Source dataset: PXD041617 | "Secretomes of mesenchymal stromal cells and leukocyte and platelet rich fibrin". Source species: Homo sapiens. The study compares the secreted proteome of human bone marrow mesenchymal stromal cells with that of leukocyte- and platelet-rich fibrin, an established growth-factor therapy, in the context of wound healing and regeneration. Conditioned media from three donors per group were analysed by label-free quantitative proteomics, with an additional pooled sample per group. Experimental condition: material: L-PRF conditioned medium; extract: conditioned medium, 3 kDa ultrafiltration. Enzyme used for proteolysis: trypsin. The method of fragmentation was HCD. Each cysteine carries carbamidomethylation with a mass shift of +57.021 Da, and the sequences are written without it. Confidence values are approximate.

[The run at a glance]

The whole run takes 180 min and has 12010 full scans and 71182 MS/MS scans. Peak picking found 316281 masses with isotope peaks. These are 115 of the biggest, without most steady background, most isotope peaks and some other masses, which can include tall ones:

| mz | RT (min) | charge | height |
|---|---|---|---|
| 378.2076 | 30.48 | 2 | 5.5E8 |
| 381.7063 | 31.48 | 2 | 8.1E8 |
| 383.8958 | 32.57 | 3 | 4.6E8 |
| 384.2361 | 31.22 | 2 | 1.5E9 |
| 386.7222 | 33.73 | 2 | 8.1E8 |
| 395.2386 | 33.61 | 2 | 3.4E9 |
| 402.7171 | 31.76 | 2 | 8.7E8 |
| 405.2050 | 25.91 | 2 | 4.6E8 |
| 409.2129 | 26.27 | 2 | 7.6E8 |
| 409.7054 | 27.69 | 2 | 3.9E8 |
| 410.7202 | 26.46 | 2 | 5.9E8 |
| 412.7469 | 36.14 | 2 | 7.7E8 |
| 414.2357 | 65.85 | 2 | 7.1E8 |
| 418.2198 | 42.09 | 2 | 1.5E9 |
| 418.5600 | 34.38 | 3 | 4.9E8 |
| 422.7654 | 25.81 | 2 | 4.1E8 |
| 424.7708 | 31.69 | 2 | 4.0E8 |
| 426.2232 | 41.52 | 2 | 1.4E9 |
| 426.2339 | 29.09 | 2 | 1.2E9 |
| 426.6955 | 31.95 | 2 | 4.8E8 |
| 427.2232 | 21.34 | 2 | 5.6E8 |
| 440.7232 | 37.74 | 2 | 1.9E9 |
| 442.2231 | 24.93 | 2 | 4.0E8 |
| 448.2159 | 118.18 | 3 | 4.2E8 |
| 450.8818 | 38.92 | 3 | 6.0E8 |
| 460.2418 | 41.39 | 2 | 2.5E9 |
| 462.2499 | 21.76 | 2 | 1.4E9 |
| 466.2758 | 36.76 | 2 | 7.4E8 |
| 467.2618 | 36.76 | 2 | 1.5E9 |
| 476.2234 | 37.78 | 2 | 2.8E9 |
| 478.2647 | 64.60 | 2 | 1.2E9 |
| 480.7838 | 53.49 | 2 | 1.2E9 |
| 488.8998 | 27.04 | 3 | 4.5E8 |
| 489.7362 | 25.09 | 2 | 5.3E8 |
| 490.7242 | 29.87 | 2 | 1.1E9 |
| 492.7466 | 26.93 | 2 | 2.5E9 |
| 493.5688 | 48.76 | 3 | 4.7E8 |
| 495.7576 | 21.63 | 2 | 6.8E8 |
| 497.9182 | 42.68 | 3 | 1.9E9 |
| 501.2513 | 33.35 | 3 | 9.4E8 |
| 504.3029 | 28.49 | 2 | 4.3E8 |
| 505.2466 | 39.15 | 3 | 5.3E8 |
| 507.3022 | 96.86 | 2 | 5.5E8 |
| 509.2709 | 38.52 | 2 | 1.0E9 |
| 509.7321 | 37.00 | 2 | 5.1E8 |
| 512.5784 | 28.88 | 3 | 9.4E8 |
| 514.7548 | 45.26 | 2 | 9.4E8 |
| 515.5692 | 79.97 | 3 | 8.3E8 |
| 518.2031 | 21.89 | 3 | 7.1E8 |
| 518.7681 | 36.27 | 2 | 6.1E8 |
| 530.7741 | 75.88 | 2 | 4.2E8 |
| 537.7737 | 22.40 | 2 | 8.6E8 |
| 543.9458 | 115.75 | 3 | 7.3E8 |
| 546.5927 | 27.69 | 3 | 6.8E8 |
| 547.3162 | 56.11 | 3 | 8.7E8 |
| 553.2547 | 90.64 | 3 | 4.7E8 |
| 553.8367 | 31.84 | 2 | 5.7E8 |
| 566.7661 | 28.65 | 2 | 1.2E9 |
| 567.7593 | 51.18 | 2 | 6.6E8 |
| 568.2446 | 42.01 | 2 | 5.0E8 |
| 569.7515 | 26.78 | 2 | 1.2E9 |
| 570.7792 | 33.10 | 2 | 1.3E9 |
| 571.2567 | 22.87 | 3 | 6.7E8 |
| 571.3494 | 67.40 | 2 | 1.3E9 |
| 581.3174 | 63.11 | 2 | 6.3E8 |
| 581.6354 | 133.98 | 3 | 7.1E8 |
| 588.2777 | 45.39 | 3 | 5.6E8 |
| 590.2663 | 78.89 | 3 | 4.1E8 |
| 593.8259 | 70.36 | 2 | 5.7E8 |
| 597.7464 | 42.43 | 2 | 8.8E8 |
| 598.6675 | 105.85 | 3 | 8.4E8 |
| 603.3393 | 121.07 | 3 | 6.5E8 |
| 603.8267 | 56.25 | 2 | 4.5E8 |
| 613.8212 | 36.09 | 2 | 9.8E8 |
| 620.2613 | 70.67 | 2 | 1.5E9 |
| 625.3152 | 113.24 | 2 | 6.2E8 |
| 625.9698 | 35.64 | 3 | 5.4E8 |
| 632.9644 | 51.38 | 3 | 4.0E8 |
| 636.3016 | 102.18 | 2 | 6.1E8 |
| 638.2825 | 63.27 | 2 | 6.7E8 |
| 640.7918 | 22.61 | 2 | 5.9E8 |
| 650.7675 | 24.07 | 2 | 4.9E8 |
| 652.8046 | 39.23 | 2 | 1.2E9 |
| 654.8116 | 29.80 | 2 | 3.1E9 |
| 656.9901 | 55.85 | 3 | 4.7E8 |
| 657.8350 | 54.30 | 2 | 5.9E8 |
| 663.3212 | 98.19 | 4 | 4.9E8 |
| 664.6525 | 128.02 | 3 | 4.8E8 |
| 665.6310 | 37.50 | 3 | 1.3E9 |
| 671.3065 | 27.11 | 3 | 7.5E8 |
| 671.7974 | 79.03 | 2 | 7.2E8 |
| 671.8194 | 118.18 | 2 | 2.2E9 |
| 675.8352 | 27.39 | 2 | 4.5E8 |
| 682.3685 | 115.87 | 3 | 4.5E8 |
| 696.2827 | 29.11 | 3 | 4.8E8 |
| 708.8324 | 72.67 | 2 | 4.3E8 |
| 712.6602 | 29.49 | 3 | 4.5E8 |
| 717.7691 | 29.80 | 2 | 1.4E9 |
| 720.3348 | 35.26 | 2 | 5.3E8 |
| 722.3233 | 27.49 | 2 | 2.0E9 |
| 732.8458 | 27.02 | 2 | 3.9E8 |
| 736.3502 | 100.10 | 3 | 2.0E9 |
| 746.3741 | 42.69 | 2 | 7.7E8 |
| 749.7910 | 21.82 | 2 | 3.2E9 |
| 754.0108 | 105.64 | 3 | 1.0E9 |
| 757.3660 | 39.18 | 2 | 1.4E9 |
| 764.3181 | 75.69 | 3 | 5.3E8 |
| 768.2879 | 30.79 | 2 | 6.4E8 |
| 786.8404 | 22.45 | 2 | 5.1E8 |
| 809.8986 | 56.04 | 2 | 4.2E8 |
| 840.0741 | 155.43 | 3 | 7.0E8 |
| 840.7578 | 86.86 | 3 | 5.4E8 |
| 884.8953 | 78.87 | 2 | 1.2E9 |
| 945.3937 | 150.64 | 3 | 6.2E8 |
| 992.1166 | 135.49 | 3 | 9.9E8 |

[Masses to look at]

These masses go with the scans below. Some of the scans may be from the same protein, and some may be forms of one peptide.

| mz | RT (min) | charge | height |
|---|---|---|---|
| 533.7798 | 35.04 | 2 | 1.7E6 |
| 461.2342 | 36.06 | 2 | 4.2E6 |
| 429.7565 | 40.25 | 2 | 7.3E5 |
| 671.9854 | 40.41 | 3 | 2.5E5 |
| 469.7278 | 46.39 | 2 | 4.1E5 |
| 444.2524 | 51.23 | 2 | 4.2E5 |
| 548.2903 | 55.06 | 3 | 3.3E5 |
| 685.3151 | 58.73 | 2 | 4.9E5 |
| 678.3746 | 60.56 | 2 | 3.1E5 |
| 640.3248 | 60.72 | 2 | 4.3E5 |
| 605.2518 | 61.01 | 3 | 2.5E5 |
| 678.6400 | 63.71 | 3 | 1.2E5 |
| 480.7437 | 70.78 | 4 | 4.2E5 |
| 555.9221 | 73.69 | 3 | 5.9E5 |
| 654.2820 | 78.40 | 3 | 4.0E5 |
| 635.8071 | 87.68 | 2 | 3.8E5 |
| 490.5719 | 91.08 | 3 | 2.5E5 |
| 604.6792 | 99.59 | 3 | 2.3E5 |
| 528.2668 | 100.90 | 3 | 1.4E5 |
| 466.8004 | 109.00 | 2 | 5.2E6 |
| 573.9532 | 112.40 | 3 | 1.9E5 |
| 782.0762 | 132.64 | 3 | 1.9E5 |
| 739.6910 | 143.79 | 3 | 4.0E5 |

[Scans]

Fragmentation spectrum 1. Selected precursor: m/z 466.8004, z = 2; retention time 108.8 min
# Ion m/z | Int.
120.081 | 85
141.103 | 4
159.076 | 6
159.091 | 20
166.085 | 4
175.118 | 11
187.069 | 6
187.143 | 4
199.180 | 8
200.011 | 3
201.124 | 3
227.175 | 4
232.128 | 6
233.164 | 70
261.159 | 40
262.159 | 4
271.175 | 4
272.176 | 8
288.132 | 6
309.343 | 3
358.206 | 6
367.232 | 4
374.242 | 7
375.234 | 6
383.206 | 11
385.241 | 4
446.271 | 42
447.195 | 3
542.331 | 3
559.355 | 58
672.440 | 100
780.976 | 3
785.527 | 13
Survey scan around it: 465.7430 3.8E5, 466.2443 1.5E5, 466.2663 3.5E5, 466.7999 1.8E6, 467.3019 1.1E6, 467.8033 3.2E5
Likeliest peptide: LFIQVKGK
Certainty: 0.50
Lower-ranked matches: something else [0.50]
Fragment annotation: y5 559.355; y6 672.440; b2 261.159; b3 374.242; y5-17 542.331; b7-17(2+) 385.241; a2 233.164; immonium F 120.081

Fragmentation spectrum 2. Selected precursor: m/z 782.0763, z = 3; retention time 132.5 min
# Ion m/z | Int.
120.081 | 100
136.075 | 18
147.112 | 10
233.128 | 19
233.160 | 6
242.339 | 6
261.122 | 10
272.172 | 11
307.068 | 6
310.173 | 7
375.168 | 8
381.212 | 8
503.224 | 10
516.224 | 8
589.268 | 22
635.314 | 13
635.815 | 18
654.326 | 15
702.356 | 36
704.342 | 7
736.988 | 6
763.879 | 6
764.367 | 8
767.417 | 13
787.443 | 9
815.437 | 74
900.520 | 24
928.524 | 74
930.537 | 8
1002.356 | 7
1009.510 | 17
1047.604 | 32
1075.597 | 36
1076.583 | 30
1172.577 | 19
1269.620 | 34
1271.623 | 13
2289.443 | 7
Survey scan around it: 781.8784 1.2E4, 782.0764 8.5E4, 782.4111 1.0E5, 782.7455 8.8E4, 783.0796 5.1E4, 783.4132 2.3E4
Likeliest peptide: RPYGDILLFPYNQLCLAYK
Certainty: 0.99
Fragment annotation: y1 147.112; y2 310.173; y3 381.212; y5 654.326; y6 767.417; y8 1009.510; y9 1172.577; y10 1269.620; y10(2+) 635.314; b5 589.268; b6 702.356; b7 815.437; b8 928.524; b9 1075.597; a7 787.443; internal-PY-28 233.128; internal-PY 261.122; internal-PYNQ 503.224; internal-NQLC 516.224; immonium F 120.081; immonium Y 136.075; y10(2+) 13C 635.815

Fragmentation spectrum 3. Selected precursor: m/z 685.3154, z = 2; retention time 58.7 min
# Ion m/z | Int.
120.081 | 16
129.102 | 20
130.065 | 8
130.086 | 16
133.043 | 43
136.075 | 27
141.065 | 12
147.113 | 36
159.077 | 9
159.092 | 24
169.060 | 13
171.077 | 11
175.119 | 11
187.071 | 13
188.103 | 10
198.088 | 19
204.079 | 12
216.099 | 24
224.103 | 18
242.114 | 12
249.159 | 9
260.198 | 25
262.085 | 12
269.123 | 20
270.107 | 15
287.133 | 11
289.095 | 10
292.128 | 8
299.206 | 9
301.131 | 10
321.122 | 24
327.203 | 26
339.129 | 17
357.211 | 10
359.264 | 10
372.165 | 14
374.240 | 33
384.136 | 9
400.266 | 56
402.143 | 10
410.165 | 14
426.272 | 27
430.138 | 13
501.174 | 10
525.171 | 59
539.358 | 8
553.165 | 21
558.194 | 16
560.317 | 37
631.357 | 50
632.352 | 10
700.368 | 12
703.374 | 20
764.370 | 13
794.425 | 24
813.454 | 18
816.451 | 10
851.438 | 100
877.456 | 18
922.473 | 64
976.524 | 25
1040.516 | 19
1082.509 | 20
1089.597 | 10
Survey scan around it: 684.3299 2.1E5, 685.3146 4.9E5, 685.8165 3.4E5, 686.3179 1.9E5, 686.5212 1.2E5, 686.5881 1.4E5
Likeliest peptide: EGTCAGYAWNIK
Certainty: 0.99
Fragment annotation: y1 147.113; y2 260.198; y3 374.240; y4 560.317; y5 631.357; y6 794.425; y7 851.438; y8 922.473; y9 1082.509; b2 187.071; y1-18 129.102; y1-17 130.086; y3-17 357.211; b2-18 169.060; b3-18 270.107; b4-18 430.138; b5-18 501.174; b6-18 558.194; a2 159.077; internal-TC 262.085; internal-CAG 289.095; internal-AGY 292.128; internal-WN 301.131; internal-AWN 372.165; immonium C(cam) 133.043; immonium Y 136.075; immonium W 159.092

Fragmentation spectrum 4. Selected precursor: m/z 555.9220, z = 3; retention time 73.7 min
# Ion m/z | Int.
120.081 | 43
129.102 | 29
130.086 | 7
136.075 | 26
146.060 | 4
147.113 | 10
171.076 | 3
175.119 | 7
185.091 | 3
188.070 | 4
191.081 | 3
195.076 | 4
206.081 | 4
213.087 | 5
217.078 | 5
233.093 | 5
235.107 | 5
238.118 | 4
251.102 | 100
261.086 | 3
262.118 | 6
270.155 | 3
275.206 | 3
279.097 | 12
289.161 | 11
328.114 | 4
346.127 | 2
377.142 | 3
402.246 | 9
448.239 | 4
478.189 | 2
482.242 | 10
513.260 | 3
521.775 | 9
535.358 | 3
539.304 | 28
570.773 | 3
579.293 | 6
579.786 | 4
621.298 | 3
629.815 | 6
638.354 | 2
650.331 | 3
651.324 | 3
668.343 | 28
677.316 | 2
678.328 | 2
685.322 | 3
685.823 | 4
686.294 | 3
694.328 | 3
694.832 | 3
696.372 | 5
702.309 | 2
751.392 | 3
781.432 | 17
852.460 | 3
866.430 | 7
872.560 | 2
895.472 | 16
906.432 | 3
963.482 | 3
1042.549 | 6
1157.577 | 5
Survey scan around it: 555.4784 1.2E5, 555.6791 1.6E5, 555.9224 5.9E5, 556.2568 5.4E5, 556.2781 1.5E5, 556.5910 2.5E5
Likeliest peptide: DYETDFNLEHINR
Certainty: 0.99
Fragment annotation: y1 175.119; y2 289.161; y3 402.246; y4 539.304; y4(2+) 270.155; y5 668.343; y6 781.432; y7 895.472; y7(2+) 448.239; y8 1042.549; y8(2+) 521.775; y9 1157.577; y9(2+) 579.293; y10(2+) 629.815; y11(2+) 694.328; b2 279.097; y5-18 650.331; y5-17 651.324; y8-17(2+) 513.260; y9-17(2+) 570.773; y10-17(2+) 621.298; y11-18(2+) 685.322; y11-17(2+) 685.823; b2-18 261.086; a2 251.102; internal-FN 262.118; internal-ETD-18 328.114; internal-ETD 346.127; internal-DFN 377.142; immonium F 120.081; immonium Y 136.075; y11(2+) 13C 694.832

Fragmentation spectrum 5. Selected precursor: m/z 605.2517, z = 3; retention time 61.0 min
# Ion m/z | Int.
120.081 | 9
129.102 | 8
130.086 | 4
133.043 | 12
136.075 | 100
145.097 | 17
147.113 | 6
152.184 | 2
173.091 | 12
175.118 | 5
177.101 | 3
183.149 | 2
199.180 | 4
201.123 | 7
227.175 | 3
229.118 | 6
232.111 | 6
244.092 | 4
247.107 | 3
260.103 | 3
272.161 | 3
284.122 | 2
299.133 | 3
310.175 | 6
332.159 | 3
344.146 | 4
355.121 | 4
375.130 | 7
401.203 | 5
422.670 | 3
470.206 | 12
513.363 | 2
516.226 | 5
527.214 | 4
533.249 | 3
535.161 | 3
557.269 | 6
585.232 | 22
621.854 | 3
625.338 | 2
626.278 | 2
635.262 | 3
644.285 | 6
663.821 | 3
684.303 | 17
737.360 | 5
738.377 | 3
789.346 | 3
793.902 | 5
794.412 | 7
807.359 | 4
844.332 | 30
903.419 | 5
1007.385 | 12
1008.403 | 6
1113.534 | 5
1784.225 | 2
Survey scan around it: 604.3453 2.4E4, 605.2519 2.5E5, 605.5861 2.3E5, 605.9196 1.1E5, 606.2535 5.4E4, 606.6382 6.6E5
Likeliest peptide: TAVEDQYYCVDCYK
Certainty: 0.99
Fragment annotation: y1 147.113; y2 310.175; y3 470.206; y4 585.232; y5 684.303; y6 844.332; y6(2+) 422.670; y7 1007.385; b2 173.091; b3 272.161; b4 401.203; b5 516.226; b6 644.285; b7 807.359; y1-18 129.102; y1-17 130.086; b6-18 626.278; b7-18 789.346; a2 145.097; internal-VE-28 201.123; internal-VE 229.118; internal-CV-28 232.111; internal-DQ 244.092; internal-CV 260.103; internal-VED 344.146; internal-CVD 375.130; internal-CVDC 535.161; immonium C(cam) 133.043; immonium Y 136.075

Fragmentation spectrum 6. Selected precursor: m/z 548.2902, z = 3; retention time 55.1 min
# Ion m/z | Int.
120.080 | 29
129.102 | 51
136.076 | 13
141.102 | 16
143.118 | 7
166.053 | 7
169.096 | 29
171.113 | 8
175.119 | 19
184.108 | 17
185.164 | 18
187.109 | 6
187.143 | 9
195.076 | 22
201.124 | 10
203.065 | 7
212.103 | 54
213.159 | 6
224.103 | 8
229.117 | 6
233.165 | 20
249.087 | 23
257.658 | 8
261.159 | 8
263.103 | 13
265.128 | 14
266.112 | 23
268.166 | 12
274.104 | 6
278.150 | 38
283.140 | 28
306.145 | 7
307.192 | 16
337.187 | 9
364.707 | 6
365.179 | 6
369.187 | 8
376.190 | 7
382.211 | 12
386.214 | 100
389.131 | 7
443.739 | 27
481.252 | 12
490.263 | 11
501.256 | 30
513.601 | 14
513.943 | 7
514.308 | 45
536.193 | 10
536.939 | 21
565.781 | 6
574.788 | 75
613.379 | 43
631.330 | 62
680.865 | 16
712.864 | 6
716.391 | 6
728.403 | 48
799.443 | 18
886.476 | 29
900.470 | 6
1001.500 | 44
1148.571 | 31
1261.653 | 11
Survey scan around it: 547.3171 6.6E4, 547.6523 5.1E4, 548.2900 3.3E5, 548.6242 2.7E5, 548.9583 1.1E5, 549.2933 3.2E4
Likeliest peptide: NPAVLFDSADVKPNR
Certainty: 0.99
Fragment annotation: y1 175.119; y3 386.214; y4 514.308; y4(2+) 257.658; y5 613.379; y5(2+) 307.192; y6 728.403; y6(2+) 364.707; y7 799.443; y8 886.476; y8(2+) 443.739; y9 1001.500; y9(2+) 501.256; y10 1148.571; y10(2+) 574.788; y11 1261.653; y11(2+) 631.330; y12(2+) 680.865; y13(2+) 716.391; b2 212.103; b3 283.140; b4 382.211; y3-17 369.187; y10-18(2+) 565.781; b2-17 195.076; b3-18 265.128; b3-17 266.112; b4-17 365.179; a2 184.108; internal-PA-28 141.102; internal-AV-28 143.118; internal-PA 169.096; internal-AV 171.113; internal-VL-28 185.164; internal-DS 203.065; internal-VL 213.159; internal-LF-28 233.165; internal-LF 261.159; internal-FD 263.103; internal-PAV 268.166; internal-DSA 274.104; internal-DSAD 389.131; immonium F 120.080

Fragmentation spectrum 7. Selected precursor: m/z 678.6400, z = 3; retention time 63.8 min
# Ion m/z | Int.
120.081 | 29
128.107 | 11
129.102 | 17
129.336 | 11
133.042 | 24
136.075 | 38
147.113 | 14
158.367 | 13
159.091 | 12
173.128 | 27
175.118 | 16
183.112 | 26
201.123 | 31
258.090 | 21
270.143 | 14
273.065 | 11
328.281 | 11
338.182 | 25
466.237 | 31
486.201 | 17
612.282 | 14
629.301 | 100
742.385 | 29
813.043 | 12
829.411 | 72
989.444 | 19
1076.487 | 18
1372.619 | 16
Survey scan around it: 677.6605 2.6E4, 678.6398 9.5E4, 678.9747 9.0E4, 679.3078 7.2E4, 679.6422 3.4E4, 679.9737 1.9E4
Likeliest peptide: VTSPCVEANSCSLYQYR
Certainty: 0.99
Fragment annotation: y1 175.118; y2 338.182; y3 466.237; y4 629.301; y5 742.385; y6 829.411; y7 989.444; y8 1076.487; b2 201.123; y4-17 612.282; b2-18 183.112; b3-18 270.143; a2 173.128; internal-PC 258.090; internal-PCVE 486.201; immonium C(cam) 133.042; immonium Y 136.075

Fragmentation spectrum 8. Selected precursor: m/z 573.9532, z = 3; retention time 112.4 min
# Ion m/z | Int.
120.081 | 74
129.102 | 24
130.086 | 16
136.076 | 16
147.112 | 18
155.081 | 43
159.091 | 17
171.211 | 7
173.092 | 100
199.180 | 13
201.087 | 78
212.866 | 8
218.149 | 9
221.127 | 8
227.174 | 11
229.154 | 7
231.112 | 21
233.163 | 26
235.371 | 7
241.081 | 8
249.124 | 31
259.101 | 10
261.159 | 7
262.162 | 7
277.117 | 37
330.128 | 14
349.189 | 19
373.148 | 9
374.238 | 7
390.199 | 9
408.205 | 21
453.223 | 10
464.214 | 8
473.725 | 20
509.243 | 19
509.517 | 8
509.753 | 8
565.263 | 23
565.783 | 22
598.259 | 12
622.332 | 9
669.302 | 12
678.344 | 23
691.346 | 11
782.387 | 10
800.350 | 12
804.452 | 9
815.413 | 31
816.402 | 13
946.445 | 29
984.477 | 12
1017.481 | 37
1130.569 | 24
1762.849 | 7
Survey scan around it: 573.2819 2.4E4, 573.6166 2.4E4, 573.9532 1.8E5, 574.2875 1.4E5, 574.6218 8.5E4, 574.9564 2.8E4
Likeliest peptide: AEEFILAMHLTDMAK
Certainty: 0.99
Fragment annotation: y1 147.112; y2 218.149; y3 349.189; y4 464.214; y5 565.263; y6 678.344; y7 815.413; y7(2+) 408.205; y8 946.445; y8(2+) 473.725; y9 1017.481; y9(2+) 509.243; y10 1130.569; y10(2+) 565.783; y11(2+) 622.332; b2 201.087; b3 330.128; y1-18 129.102; y1-17 130.086; a2 173.092; internal-IL-28 199.180; internal-IL 227.174; internal-FI-28 233.163; internal-EF-28 249.124; internal-FI 261.159; internal-EF 277.117; internal-EFI 390.199; internal-LAMH 453.223; immonium F 120.081

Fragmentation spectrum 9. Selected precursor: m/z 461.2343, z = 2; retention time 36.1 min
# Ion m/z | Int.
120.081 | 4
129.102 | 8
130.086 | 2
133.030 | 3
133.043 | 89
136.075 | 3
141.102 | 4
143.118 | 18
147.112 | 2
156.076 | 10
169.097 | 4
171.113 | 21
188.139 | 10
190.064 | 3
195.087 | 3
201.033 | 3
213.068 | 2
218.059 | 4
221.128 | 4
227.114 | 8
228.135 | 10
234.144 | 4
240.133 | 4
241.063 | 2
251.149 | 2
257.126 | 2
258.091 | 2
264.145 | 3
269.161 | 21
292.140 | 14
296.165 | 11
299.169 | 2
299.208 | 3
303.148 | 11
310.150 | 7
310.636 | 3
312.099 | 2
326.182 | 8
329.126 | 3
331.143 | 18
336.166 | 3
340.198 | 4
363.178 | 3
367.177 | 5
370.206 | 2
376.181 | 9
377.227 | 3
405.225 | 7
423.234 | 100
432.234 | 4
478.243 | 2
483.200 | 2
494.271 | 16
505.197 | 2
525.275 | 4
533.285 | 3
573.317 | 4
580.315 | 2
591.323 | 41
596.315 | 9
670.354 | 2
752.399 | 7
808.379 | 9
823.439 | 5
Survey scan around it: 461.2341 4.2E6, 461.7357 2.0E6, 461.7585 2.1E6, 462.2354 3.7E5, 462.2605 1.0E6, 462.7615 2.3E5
Likeliest peptide: LGCPAPGHL
Certainty: 0.99
Fragment annotation: y2 269.161; y3 326.182; y4 423.234; y5 494.271; y6 591.323; y6(2+) 296.165; y7(2+) 376.181; y8 808.379; b2 171.113; b3 331.143; y2-18 251.149; y4-18 405.225; a2 143.118; a3 303.148; internal-PA-28 141.102; internal-PA 169.097; internal-GC-28 190.064; internal-GH 195.087; internal-GC 218.059; internal-CP 258.091; internal-PGH 292.140; internal-CPA 329.126; internal-APGH 363.178; immonium C(cam) 133.043

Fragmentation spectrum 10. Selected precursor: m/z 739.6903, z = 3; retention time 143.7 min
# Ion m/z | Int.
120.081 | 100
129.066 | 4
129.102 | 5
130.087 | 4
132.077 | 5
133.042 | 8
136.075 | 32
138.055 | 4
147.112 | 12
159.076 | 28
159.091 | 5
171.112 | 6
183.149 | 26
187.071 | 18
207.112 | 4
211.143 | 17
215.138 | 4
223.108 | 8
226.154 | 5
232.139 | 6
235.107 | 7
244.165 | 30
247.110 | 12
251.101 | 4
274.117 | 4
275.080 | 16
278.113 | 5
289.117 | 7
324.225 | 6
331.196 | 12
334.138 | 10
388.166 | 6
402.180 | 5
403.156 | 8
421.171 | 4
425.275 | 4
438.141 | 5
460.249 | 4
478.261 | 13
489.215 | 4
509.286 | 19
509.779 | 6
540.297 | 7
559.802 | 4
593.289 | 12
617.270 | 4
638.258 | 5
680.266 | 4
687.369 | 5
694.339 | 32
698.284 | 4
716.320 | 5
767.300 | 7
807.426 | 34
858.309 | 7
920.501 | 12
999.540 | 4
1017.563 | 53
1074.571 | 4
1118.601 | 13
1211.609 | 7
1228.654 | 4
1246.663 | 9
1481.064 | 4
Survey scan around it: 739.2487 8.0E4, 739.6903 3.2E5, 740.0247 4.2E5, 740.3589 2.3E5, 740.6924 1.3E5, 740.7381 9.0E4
Likeliest peptide: DAFSYNCLQTPIITDFSPK
Certainty: 0.99
Fragment annotation: y1 147.112; y2 244.165; y3 331.196; y4 478.261; y5 593.289; y6 694.339; y7 807.426; y8 920.501; y9 1017.563; y9(2+) 509.286; y10 1118.601; y10(2+) 559.802; y11 1246.663; b2 187.071; b3 334.138; b4 421.171; b6 698.284; b7 858.309; y1-18 129.102; y1-17 130.087; y2-18 226.154; y4-18 460.249; y9-18 999.540; y11-18 1228.654; b4-18 403.156; b6-18 680.266; a2 159.076; internal-PI-28 183.149; internal-FS-28 207.112; internal-PI 211.143; internal-IT 215.138; internal-SY-28 223.108; internal-FS 235.107; internal-SY 251.101; internal-NC 275.080; internal-YN 278.113; internal-PII 324.225; internal-NCL 388.166; internal-CLQ 402.180; internal-TPII 425.275; internal-YNC 438.141; internal-PIITD 540.297; internal-PIITDF 687.369; immonium F 120.081; immonium C(cam) 133.042; immonium Y 136.075

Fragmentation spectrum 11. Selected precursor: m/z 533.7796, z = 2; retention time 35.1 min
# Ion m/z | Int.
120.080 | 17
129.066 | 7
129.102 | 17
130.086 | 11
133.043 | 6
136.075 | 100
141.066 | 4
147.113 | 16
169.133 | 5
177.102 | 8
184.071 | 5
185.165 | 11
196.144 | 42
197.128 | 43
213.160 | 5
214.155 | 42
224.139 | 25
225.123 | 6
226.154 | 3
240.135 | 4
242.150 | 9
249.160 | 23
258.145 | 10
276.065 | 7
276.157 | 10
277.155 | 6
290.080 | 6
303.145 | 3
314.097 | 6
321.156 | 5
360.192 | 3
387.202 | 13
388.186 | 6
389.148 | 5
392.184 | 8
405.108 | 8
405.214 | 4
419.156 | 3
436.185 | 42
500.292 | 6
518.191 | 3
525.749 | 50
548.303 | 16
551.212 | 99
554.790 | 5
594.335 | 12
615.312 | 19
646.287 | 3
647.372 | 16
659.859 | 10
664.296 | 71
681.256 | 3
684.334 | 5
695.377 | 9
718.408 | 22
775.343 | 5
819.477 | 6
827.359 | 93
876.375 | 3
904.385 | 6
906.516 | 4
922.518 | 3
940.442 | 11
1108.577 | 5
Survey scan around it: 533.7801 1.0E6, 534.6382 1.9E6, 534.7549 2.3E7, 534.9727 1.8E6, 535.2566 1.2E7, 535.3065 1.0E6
Likeliest peptide: GSGFAVSSAGVK
Certainty: 0.90
Fragment annotation: y1 147.113; y6 548.303; y7 647.372; y8 718.408; y1-18 129.102; y1-17 130.086; b3-18 184.071; immonium F 120.080

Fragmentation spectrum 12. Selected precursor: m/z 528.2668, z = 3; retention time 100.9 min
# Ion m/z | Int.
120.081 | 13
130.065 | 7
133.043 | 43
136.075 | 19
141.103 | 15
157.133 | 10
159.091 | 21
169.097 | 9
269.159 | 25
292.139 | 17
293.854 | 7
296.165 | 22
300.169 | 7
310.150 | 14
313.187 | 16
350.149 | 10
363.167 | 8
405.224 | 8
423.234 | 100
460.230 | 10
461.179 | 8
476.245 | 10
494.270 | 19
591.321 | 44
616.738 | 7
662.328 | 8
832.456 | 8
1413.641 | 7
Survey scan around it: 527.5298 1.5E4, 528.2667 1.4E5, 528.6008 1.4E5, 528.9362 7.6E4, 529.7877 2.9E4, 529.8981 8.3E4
Compared with scan 9, the neutral mass is about 661.32 Da heavier. Shared peaks include that scan's y2, y4, y5, y6 and y6(2+).
Likeliest peptide: IAQYWLGCPAPGHL
Certainty: 0.99
Fragment annotation: y2 269.159; y4 423.234; y5 494.270; y6 591.321; y6(2+) 296.165; b3 313.187; b4 476.245; b5 662.328; y4-18 405.224; a2 157.133; internal-PA-28 141.103; internal-PA 169.097; internal-PGH 292.139; internal-WL 300.169; internal-YW 350.149; internal-AQY 363.167; internal-PAPGH 460.230; immonium C(cam) 133.043; immonium Y 136.075; immonium W 159.091

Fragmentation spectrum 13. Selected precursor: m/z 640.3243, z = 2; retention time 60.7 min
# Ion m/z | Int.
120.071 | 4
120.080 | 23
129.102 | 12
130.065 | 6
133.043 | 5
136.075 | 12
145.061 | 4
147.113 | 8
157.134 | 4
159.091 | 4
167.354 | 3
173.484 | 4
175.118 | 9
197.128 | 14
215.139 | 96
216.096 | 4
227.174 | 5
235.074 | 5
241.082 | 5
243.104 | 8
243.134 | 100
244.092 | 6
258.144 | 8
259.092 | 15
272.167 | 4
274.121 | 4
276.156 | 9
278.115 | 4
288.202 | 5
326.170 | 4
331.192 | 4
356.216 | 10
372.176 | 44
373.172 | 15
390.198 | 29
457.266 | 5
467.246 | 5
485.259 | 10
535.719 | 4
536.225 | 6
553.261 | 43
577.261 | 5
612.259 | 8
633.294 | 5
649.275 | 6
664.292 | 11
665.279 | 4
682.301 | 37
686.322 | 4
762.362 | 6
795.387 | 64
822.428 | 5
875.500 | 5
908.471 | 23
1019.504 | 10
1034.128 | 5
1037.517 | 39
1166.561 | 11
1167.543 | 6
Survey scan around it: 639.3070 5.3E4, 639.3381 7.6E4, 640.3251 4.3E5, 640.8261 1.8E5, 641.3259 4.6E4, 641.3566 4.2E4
Likeliest peptide: LEEILEYNEK
Certainty: 0.99
Fragment annotation: y1 147.113; y2 276.156; y3 390.198; y4 553.261; y5 682.301; y6 795.387; y7 908.471; y8 1037.517; y9 1166.561; b2 243.134; b3 372.176; b4 485.259; y1-18 129.102; y2-18 258.144; y3-17 373.172; y5-18 664.292; y5-17 665.279; y8-18 1019.504; b4-18 467.246; a2 215.139; a4 457.266; internal-NE-28 216.096; internal-IL 227.174; internal-EE-18 241.082; internal-NE 244.092; internal-EE 259.092; internal-YN 278.115; internal-EIL 356.216; immonium Y 136.075

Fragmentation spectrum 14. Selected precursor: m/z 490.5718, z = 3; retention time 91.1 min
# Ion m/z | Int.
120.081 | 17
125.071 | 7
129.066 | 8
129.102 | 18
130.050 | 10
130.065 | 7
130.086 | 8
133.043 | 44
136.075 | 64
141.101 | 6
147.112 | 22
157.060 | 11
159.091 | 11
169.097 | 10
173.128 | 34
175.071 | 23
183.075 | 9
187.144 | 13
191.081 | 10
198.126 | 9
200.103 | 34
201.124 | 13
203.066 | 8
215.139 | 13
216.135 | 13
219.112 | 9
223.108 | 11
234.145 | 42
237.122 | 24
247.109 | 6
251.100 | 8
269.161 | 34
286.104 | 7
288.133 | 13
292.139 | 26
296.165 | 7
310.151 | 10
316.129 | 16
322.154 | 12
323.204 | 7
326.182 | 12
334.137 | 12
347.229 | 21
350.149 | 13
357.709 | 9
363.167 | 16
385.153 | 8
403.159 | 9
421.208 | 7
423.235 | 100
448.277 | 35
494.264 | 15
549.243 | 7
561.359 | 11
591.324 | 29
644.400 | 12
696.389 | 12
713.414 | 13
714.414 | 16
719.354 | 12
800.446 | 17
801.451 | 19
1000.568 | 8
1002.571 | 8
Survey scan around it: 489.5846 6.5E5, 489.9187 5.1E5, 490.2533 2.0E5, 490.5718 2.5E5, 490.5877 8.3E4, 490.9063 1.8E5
Relative to scan 12, this peptide measures about 113.09 Da lighter. Shared peaks include that scan's y2, y4, y6 and y6(2+). Shifted by that mass: scan 12's b3 to 200.103 (b2 here), b4 to 363.167 (b3 here), b5 to 549.243 (b4 here).
Likeliest peptide: AQYWLGCPAPGHL
Certainty: 0.99
Fragment annotation: y2 269.161; y3 326.182; y4 423.235; y6 591.324; y6(2+) 296.165; b2 200.103; b3 363.167; b4 549.243; b6 719.354; b2-17 183.075; internal-PGH 292.139; immonium C(cam) 133.043; immonium Y 136.075; immonium W 159.091

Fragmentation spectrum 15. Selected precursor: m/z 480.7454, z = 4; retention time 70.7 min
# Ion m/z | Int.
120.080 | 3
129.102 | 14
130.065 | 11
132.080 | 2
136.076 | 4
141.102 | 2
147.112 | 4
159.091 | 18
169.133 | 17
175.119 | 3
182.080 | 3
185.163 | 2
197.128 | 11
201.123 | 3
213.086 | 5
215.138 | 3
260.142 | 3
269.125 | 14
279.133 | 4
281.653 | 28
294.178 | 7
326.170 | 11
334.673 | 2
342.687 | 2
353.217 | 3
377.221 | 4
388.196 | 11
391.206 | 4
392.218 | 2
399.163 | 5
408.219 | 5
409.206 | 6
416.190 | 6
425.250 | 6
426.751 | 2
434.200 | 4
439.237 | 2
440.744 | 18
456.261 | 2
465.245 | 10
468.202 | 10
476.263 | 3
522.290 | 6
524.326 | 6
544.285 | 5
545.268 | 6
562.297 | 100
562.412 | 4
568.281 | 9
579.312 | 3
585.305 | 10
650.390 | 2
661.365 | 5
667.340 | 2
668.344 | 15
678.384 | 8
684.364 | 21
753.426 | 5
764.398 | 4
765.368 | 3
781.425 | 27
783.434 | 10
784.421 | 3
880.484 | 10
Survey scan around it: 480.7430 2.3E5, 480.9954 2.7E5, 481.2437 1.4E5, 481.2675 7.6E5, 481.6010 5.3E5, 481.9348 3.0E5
Likeliest peptide: TDAHTLSGWAPVCVHIR
Certainty: 0.90
Fragment annotation: y1 175.119; y4 524.326; y5 684.364; y5(2+) 342.687; y6 783.434; y6(2+) 392.218; y7 880.484; y7(2+) 440.744; y8(2+) 476.263; y5-17 667.340; immonium W 159.091

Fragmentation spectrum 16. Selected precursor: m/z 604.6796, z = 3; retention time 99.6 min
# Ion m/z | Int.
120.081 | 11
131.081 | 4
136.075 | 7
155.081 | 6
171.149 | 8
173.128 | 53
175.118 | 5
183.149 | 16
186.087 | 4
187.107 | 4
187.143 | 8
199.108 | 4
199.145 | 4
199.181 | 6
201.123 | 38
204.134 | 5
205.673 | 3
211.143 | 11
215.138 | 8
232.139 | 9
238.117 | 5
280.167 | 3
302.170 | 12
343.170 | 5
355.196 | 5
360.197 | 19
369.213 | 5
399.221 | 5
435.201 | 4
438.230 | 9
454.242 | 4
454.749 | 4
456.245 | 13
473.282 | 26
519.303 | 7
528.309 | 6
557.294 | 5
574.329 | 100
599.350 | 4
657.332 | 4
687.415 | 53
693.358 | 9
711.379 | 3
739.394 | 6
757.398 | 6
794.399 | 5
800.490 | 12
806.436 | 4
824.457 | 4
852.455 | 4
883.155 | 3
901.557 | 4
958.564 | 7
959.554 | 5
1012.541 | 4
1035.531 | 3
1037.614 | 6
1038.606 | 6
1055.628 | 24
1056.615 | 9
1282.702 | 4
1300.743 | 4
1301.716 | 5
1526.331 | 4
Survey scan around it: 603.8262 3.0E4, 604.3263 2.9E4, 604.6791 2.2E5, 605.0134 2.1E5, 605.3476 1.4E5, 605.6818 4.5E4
Likeliest peptide: SITPLSGTPGTLITIQGR
Certainty: 0.99
Fragment annotation: y1 175.118; y2 232.139; y3 360.197; y4 473.282; y5 574.329; y6 687.415; y7 800.490; y8 901.557; y9 958.564; y10 1055.628; y10(2+) 528.309; y13 1300.743; b2 201.123; b3 302.170; b4 399.221; b6 599.350; b8 757.398; b11 1012.541; y3-17 343.170; y5-17 557.294; y10-18 1037.614; y10-17 1038.606; y10-18(2+) 519.303; y13-18 1282.702; b8-18 739.394; a2 173.128; internal-PG 155.081; internal-PL-28 183.149; internal-QG 186.087; internal-IT-28 187.143; internal-TP 199.108; internal-PL 211.143; internal-IT 215.138; internal-PLSG 355.196; internal-PGTL 369.213; internal-PLSGT 456.245

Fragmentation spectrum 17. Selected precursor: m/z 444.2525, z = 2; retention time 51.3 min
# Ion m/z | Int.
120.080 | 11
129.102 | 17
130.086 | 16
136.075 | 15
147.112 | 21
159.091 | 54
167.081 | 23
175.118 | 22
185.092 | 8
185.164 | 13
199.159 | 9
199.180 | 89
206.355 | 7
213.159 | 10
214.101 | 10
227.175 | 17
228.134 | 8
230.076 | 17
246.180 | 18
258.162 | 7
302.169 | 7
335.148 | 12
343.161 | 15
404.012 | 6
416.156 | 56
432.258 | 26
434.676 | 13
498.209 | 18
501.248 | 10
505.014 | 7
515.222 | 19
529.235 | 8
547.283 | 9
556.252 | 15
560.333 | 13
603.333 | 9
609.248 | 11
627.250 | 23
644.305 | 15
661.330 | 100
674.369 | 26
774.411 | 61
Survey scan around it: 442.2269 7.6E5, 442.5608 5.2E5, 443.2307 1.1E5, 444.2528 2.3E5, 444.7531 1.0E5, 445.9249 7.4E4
Likeliest peptide: no confident match

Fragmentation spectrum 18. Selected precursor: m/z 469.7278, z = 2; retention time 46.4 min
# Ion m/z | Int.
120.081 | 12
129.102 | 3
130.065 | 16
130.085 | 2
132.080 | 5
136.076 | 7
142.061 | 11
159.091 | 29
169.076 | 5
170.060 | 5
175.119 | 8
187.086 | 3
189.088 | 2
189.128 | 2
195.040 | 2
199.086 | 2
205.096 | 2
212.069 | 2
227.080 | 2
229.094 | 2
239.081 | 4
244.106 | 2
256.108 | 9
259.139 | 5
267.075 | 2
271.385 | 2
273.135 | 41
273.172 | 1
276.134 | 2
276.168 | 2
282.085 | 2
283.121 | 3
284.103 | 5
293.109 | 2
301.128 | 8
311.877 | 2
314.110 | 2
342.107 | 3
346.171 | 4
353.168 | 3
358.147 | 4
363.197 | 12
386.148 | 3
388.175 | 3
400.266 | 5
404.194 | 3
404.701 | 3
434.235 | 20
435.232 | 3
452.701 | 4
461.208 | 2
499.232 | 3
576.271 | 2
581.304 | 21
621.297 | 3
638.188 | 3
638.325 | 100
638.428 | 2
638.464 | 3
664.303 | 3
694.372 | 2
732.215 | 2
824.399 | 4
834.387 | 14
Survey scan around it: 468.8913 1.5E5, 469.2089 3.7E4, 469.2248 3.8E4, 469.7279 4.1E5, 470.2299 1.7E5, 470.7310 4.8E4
Likeliest peptide: NWGFASTR
Certainty: 0.99
Fragment annotation: y1 175.119; y2 276.168; y3 363.197; y4 434.235; y5 581.304; y6 638.325; y7 824.399; b2 301.128; b3 358.147; y2-17 259.139; y3-17 346.171; y6-17 621.297; y7-17(2+) 404.194; b2-18 283.121; b2-17 284.103; a2 273.135; prec-17(2+) 461.208; internal-ST 189.088; internal-GF 205.096; internal-WG 244.106; internal-GFA 276.134; immonium F 120.081; immonium W 159.091

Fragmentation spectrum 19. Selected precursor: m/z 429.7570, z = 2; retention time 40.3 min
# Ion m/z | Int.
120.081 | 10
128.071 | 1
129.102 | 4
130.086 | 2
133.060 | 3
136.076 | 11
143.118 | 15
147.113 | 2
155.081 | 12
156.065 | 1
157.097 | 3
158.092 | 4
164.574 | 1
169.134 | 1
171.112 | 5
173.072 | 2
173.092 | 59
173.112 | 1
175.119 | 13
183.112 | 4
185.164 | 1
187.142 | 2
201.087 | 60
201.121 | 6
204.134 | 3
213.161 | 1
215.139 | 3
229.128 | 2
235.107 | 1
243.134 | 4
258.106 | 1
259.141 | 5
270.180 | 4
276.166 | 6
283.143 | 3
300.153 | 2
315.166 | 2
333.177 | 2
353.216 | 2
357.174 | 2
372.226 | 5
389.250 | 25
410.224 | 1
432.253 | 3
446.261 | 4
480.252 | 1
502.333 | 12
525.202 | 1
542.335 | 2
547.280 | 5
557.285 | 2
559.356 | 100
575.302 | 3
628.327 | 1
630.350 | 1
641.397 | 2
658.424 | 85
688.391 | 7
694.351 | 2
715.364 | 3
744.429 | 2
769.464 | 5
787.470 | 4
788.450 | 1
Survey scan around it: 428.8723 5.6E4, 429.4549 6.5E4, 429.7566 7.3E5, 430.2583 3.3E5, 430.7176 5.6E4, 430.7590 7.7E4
Likeliest peptide: AEVGILTR
Certainty: 0.99
Fragment annotation: y1 175.119; y2 276.166; y3 389.250; y4 502.333; y5 559.356; y6 658.424; y7 787.470; b2 201.087; b3 300.153; b4 357.174; y1-17 158.092; y2-17 259.141; y3-17 372.226; y5-17 542.335; y6-17 641.397; a2 173.092; internal-VG-28 129.102; internal-GI-28 143.118; internal-VG 157.097; internal-GI 171.112; internal-LT-28 187.142; internal-LT 215.139; internal-VGI 270.180

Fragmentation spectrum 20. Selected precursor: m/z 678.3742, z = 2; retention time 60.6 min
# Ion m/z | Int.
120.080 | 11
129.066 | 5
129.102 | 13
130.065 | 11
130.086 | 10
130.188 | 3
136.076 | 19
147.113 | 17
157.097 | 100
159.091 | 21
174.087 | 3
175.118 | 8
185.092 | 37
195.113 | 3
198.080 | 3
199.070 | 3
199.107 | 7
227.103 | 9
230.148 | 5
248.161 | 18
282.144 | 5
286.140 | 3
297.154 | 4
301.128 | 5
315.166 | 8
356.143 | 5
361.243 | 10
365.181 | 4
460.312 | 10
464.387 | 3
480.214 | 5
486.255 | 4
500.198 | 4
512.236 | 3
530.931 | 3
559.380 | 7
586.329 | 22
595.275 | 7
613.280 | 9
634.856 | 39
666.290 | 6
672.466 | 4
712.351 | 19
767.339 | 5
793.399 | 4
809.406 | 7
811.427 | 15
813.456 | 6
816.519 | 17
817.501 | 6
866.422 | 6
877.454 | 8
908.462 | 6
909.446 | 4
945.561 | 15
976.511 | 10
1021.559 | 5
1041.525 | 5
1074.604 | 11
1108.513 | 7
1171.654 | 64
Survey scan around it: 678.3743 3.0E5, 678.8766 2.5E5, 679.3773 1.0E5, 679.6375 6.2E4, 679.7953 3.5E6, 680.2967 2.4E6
Likeliest peptide: SPPEEGSLVVITK
Certainty: 0.99
Fragment annotation: y1 147.113; y2 248.161; y3 361.243; y4 460.312; y5 559.380; y6 672.466; y8 816.519; y9 945.561; y10 1074.604; y11 1171.654; y11(2+) 586.329; y12(2+) 634.856; b2 185.092; b3 282.144; y1-18 129.102; y1-17 130.086; y2-18 230.148; a2 157.097; internal-PP 195.113; internal-PE-28 199.107; internal-PE 227.103; internal-PEE 356.143; internal-PEEGS 500.198; internal-PEEGSL 613.280

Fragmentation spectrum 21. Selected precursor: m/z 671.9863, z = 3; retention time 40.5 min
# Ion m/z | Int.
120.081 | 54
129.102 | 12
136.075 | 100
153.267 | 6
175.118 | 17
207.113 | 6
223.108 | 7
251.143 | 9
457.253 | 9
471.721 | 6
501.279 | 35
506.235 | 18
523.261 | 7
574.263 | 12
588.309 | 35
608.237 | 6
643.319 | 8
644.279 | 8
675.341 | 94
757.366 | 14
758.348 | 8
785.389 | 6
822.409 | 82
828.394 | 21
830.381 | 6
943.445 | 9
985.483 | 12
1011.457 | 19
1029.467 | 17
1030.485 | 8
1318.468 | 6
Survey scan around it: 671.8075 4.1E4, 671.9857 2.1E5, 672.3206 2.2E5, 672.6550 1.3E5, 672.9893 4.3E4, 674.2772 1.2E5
Likeliest peptide: IAYHSANANSYFSSPTQR
Certainty: 0.99
Fragment annotation: y1 175.118; y4 501.279; y4(2+) 251.143; y5 588.309; y6 675.341; y7 822.409; y8 985.483; b6 643.319; b7 757.366; b8 828.394; b9(2+) 471.721; b10 1029.467; b10-18 1011.457; b10-18(2+) 506.235; immonium F 120.081; immonium Y 136.075

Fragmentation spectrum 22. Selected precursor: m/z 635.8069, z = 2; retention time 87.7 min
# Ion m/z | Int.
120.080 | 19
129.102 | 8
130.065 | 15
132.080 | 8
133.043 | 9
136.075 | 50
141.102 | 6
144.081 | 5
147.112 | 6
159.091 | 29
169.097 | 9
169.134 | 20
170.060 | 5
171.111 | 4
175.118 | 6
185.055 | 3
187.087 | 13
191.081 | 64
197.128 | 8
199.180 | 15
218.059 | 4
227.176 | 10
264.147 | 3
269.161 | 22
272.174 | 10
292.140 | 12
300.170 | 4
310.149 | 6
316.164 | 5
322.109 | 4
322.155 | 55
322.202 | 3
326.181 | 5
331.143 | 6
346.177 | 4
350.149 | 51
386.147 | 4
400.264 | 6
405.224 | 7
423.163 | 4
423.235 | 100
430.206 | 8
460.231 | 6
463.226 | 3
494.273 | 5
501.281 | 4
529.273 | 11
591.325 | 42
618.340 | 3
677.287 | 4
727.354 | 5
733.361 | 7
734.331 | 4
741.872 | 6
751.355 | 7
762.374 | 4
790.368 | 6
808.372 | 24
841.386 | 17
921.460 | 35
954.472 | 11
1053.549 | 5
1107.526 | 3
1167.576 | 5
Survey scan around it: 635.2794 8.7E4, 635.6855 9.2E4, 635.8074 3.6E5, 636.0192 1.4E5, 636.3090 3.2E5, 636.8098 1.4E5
Relative to scan 14, the neutral mass is about 199.09 Da lighter. Recurring here: scan 14's y2, y3, y4 and y6. Shifted by that mass: that scan's b4 to 350.149 (b2 here).
Likeliest peptide: YWLGCPAPGHL
Certainty: 0.99
Fragment annotation: y2 269.161; y3 326.181; y4 423.235; y5 494.273; y6 591.325; y7 751.355; y8 808.372; y9 921.460; y10 1107.526; b2 350.149; b3 463.226; y4-18 405.224; a2 322.155; internal-PA-28 141.102; internal-PA 169.097; internal-LG 171.111; internal-GC 218.059; internal-WL-28 272.174; internal-PGH 292.140; internal-WL 300.170; internal-LGC 331.143; internal-GCPA 386.147; internal-PAPGH 460.231; immonium C(cam) 133.043; immonium Y 136.075; immonium W 159.091

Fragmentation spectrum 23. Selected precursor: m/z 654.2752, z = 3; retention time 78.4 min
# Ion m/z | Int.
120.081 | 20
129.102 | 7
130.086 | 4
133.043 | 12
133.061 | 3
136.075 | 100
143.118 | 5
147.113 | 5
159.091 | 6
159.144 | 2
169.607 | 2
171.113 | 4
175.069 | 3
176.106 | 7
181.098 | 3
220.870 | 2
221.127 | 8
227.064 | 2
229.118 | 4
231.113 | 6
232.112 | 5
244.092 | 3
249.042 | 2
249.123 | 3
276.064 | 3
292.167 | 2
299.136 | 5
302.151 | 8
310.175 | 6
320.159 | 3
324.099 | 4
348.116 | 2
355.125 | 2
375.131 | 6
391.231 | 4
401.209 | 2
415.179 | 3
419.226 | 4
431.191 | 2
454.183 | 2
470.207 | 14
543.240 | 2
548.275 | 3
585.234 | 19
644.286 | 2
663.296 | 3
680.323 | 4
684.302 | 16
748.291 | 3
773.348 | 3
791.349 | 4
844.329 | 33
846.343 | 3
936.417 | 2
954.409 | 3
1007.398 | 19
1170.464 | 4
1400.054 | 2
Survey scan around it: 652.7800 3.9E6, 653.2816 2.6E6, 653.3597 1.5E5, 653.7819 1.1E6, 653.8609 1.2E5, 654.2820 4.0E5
Against scan 5, the neutral mass is about 147.07 Da heavier. Recurring here: that scan's y1, y2, y3, y4, y5, y6 and y7. Shifted by that mass: that scan's b2 to 320.159 (b3 here), b3 to 419.226 (b4 here), b4 to 548.275 (b5 here), b5 to 663.296 (b6 here), b6 to 791.349 (b7 here).
Likeliest peptide: FTAVEDQYYCVDCYK
Certainty: 0.99
Fragment annotation: y1 147.113; y2 310.175; y3 470.207; y4 585.234; y5 684.302; y6 844.329; y7 1007.398; y8 1170.464; b2 249.123; b3 320.159; b4 419.226; b5 548.275; b6 663.296; b7 791.349; b8 954.409; y1-18 129.102; y1-17 130.086; b2-18 231.113; b3-18 302.151; b7-18 773.348; b8-18 936.417; a2 221.127; a3 292.167; a4 391.231; internal-AV-28 143.118; internal-AV 171.113; internal-VE 229.118; internal-DQ 244.092; internal-DC 276.064; internal-YC 324.099; internal-CVD 375.131; internal-AVED 415.179; immonium F 120.081; immonium C(cam) 133.043; immonium Y 136.075

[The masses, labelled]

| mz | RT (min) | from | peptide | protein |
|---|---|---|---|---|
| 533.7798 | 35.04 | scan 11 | GSGFAVSSAGVK | PKHD1L1 |
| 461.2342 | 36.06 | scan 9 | LGCPAPGHL | VTN |
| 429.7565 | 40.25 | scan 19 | AEVGILTR | PKHD1L1 (or a close relative) |
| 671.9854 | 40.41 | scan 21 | IAYHSANANSYFSSPTQR | PKHD1L1 |
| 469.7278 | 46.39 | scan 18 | NWGFASTR | PKHD1L1 |
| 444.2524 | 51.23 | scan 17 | no label | - |
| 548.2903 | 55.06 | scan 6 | NPAVLFDSADVKPNR | PKHD1L1 |
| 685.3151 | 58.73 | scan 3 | EGTCAGYAWNIK | PKHD1L1 |
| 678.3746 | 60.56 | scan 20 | SPPEEGSLVVITK | PKHD1L1 |
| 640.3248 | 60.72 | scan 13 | LEEILEYNEK | PKHD1L1 |
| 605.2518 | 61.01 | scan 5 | TAVEDQYYCVDCYK | FHL1 |
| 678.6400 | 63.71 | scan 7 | VTSPCVEANSCSLYQYR | PKHD1L1 |
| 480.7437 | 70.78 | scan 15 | TDAHTLSGWAPVCVHIR | PKHD1L1 |
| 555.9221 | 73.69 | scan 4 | DYETDFNLEHINR | PKHD1L1 |
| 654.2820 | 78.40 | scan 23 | FTAVEDQYYCVDCYK | FHL1 |
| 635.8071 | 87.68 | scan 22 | YWLGCPAPGHL | VTN |
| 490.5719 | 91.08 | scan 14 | AQYWLGCPAPGHL | VTN |
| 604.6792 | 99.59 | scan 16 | SITPLSGTPGTLITIQGR | PKHD1L1 |
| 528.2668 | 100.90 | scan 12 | IAQYWLGCPAPGHL | VTN |
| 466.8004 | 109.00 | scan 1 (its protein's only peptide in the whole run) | LFIQVKGK (only a guess) | PALB2, if the peptide is right (rests on one peptide) |
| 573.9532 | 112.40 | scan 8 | AEEFILAMHLTDMAK | ITSN2 |
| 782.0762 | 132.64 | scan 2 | RPYGDILLFPYNQLCLAYK | PKHD1L1 |
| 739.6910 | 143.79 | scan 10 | DAFSYNCLQTPIITDFSPK | PKHD1L1 |

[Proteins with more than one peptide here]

- Scans 2, 3, 4, 6, 7, 10, 11, 13, 15, 16, 18, 19, 20 and 21: 14 peptides of Fibrocystin-L (PKHD1L1, Q86WI1). These scans cover residues 150-167, 355-364, 430-447, 532-548, 688-700, 718-751, 977-988, 1230-1248, 1312-1319, 1681-1692, 2146-2162, 2190-2202 and 2383-2390 of its 4243 residues. 1 of the peptides could also come from a close relative.
- Scans 5 and 23: 2 peptides of Four and a half LIM domains protein 1 (FHL1, Q13642). These scans cover residues 200-214 of its 323 residues.
- Scans 9, 12, 14 and 22: 4 peptides of Vitronectin (VTN, P04004). These scans cover residues 465-478 of its 478 residues.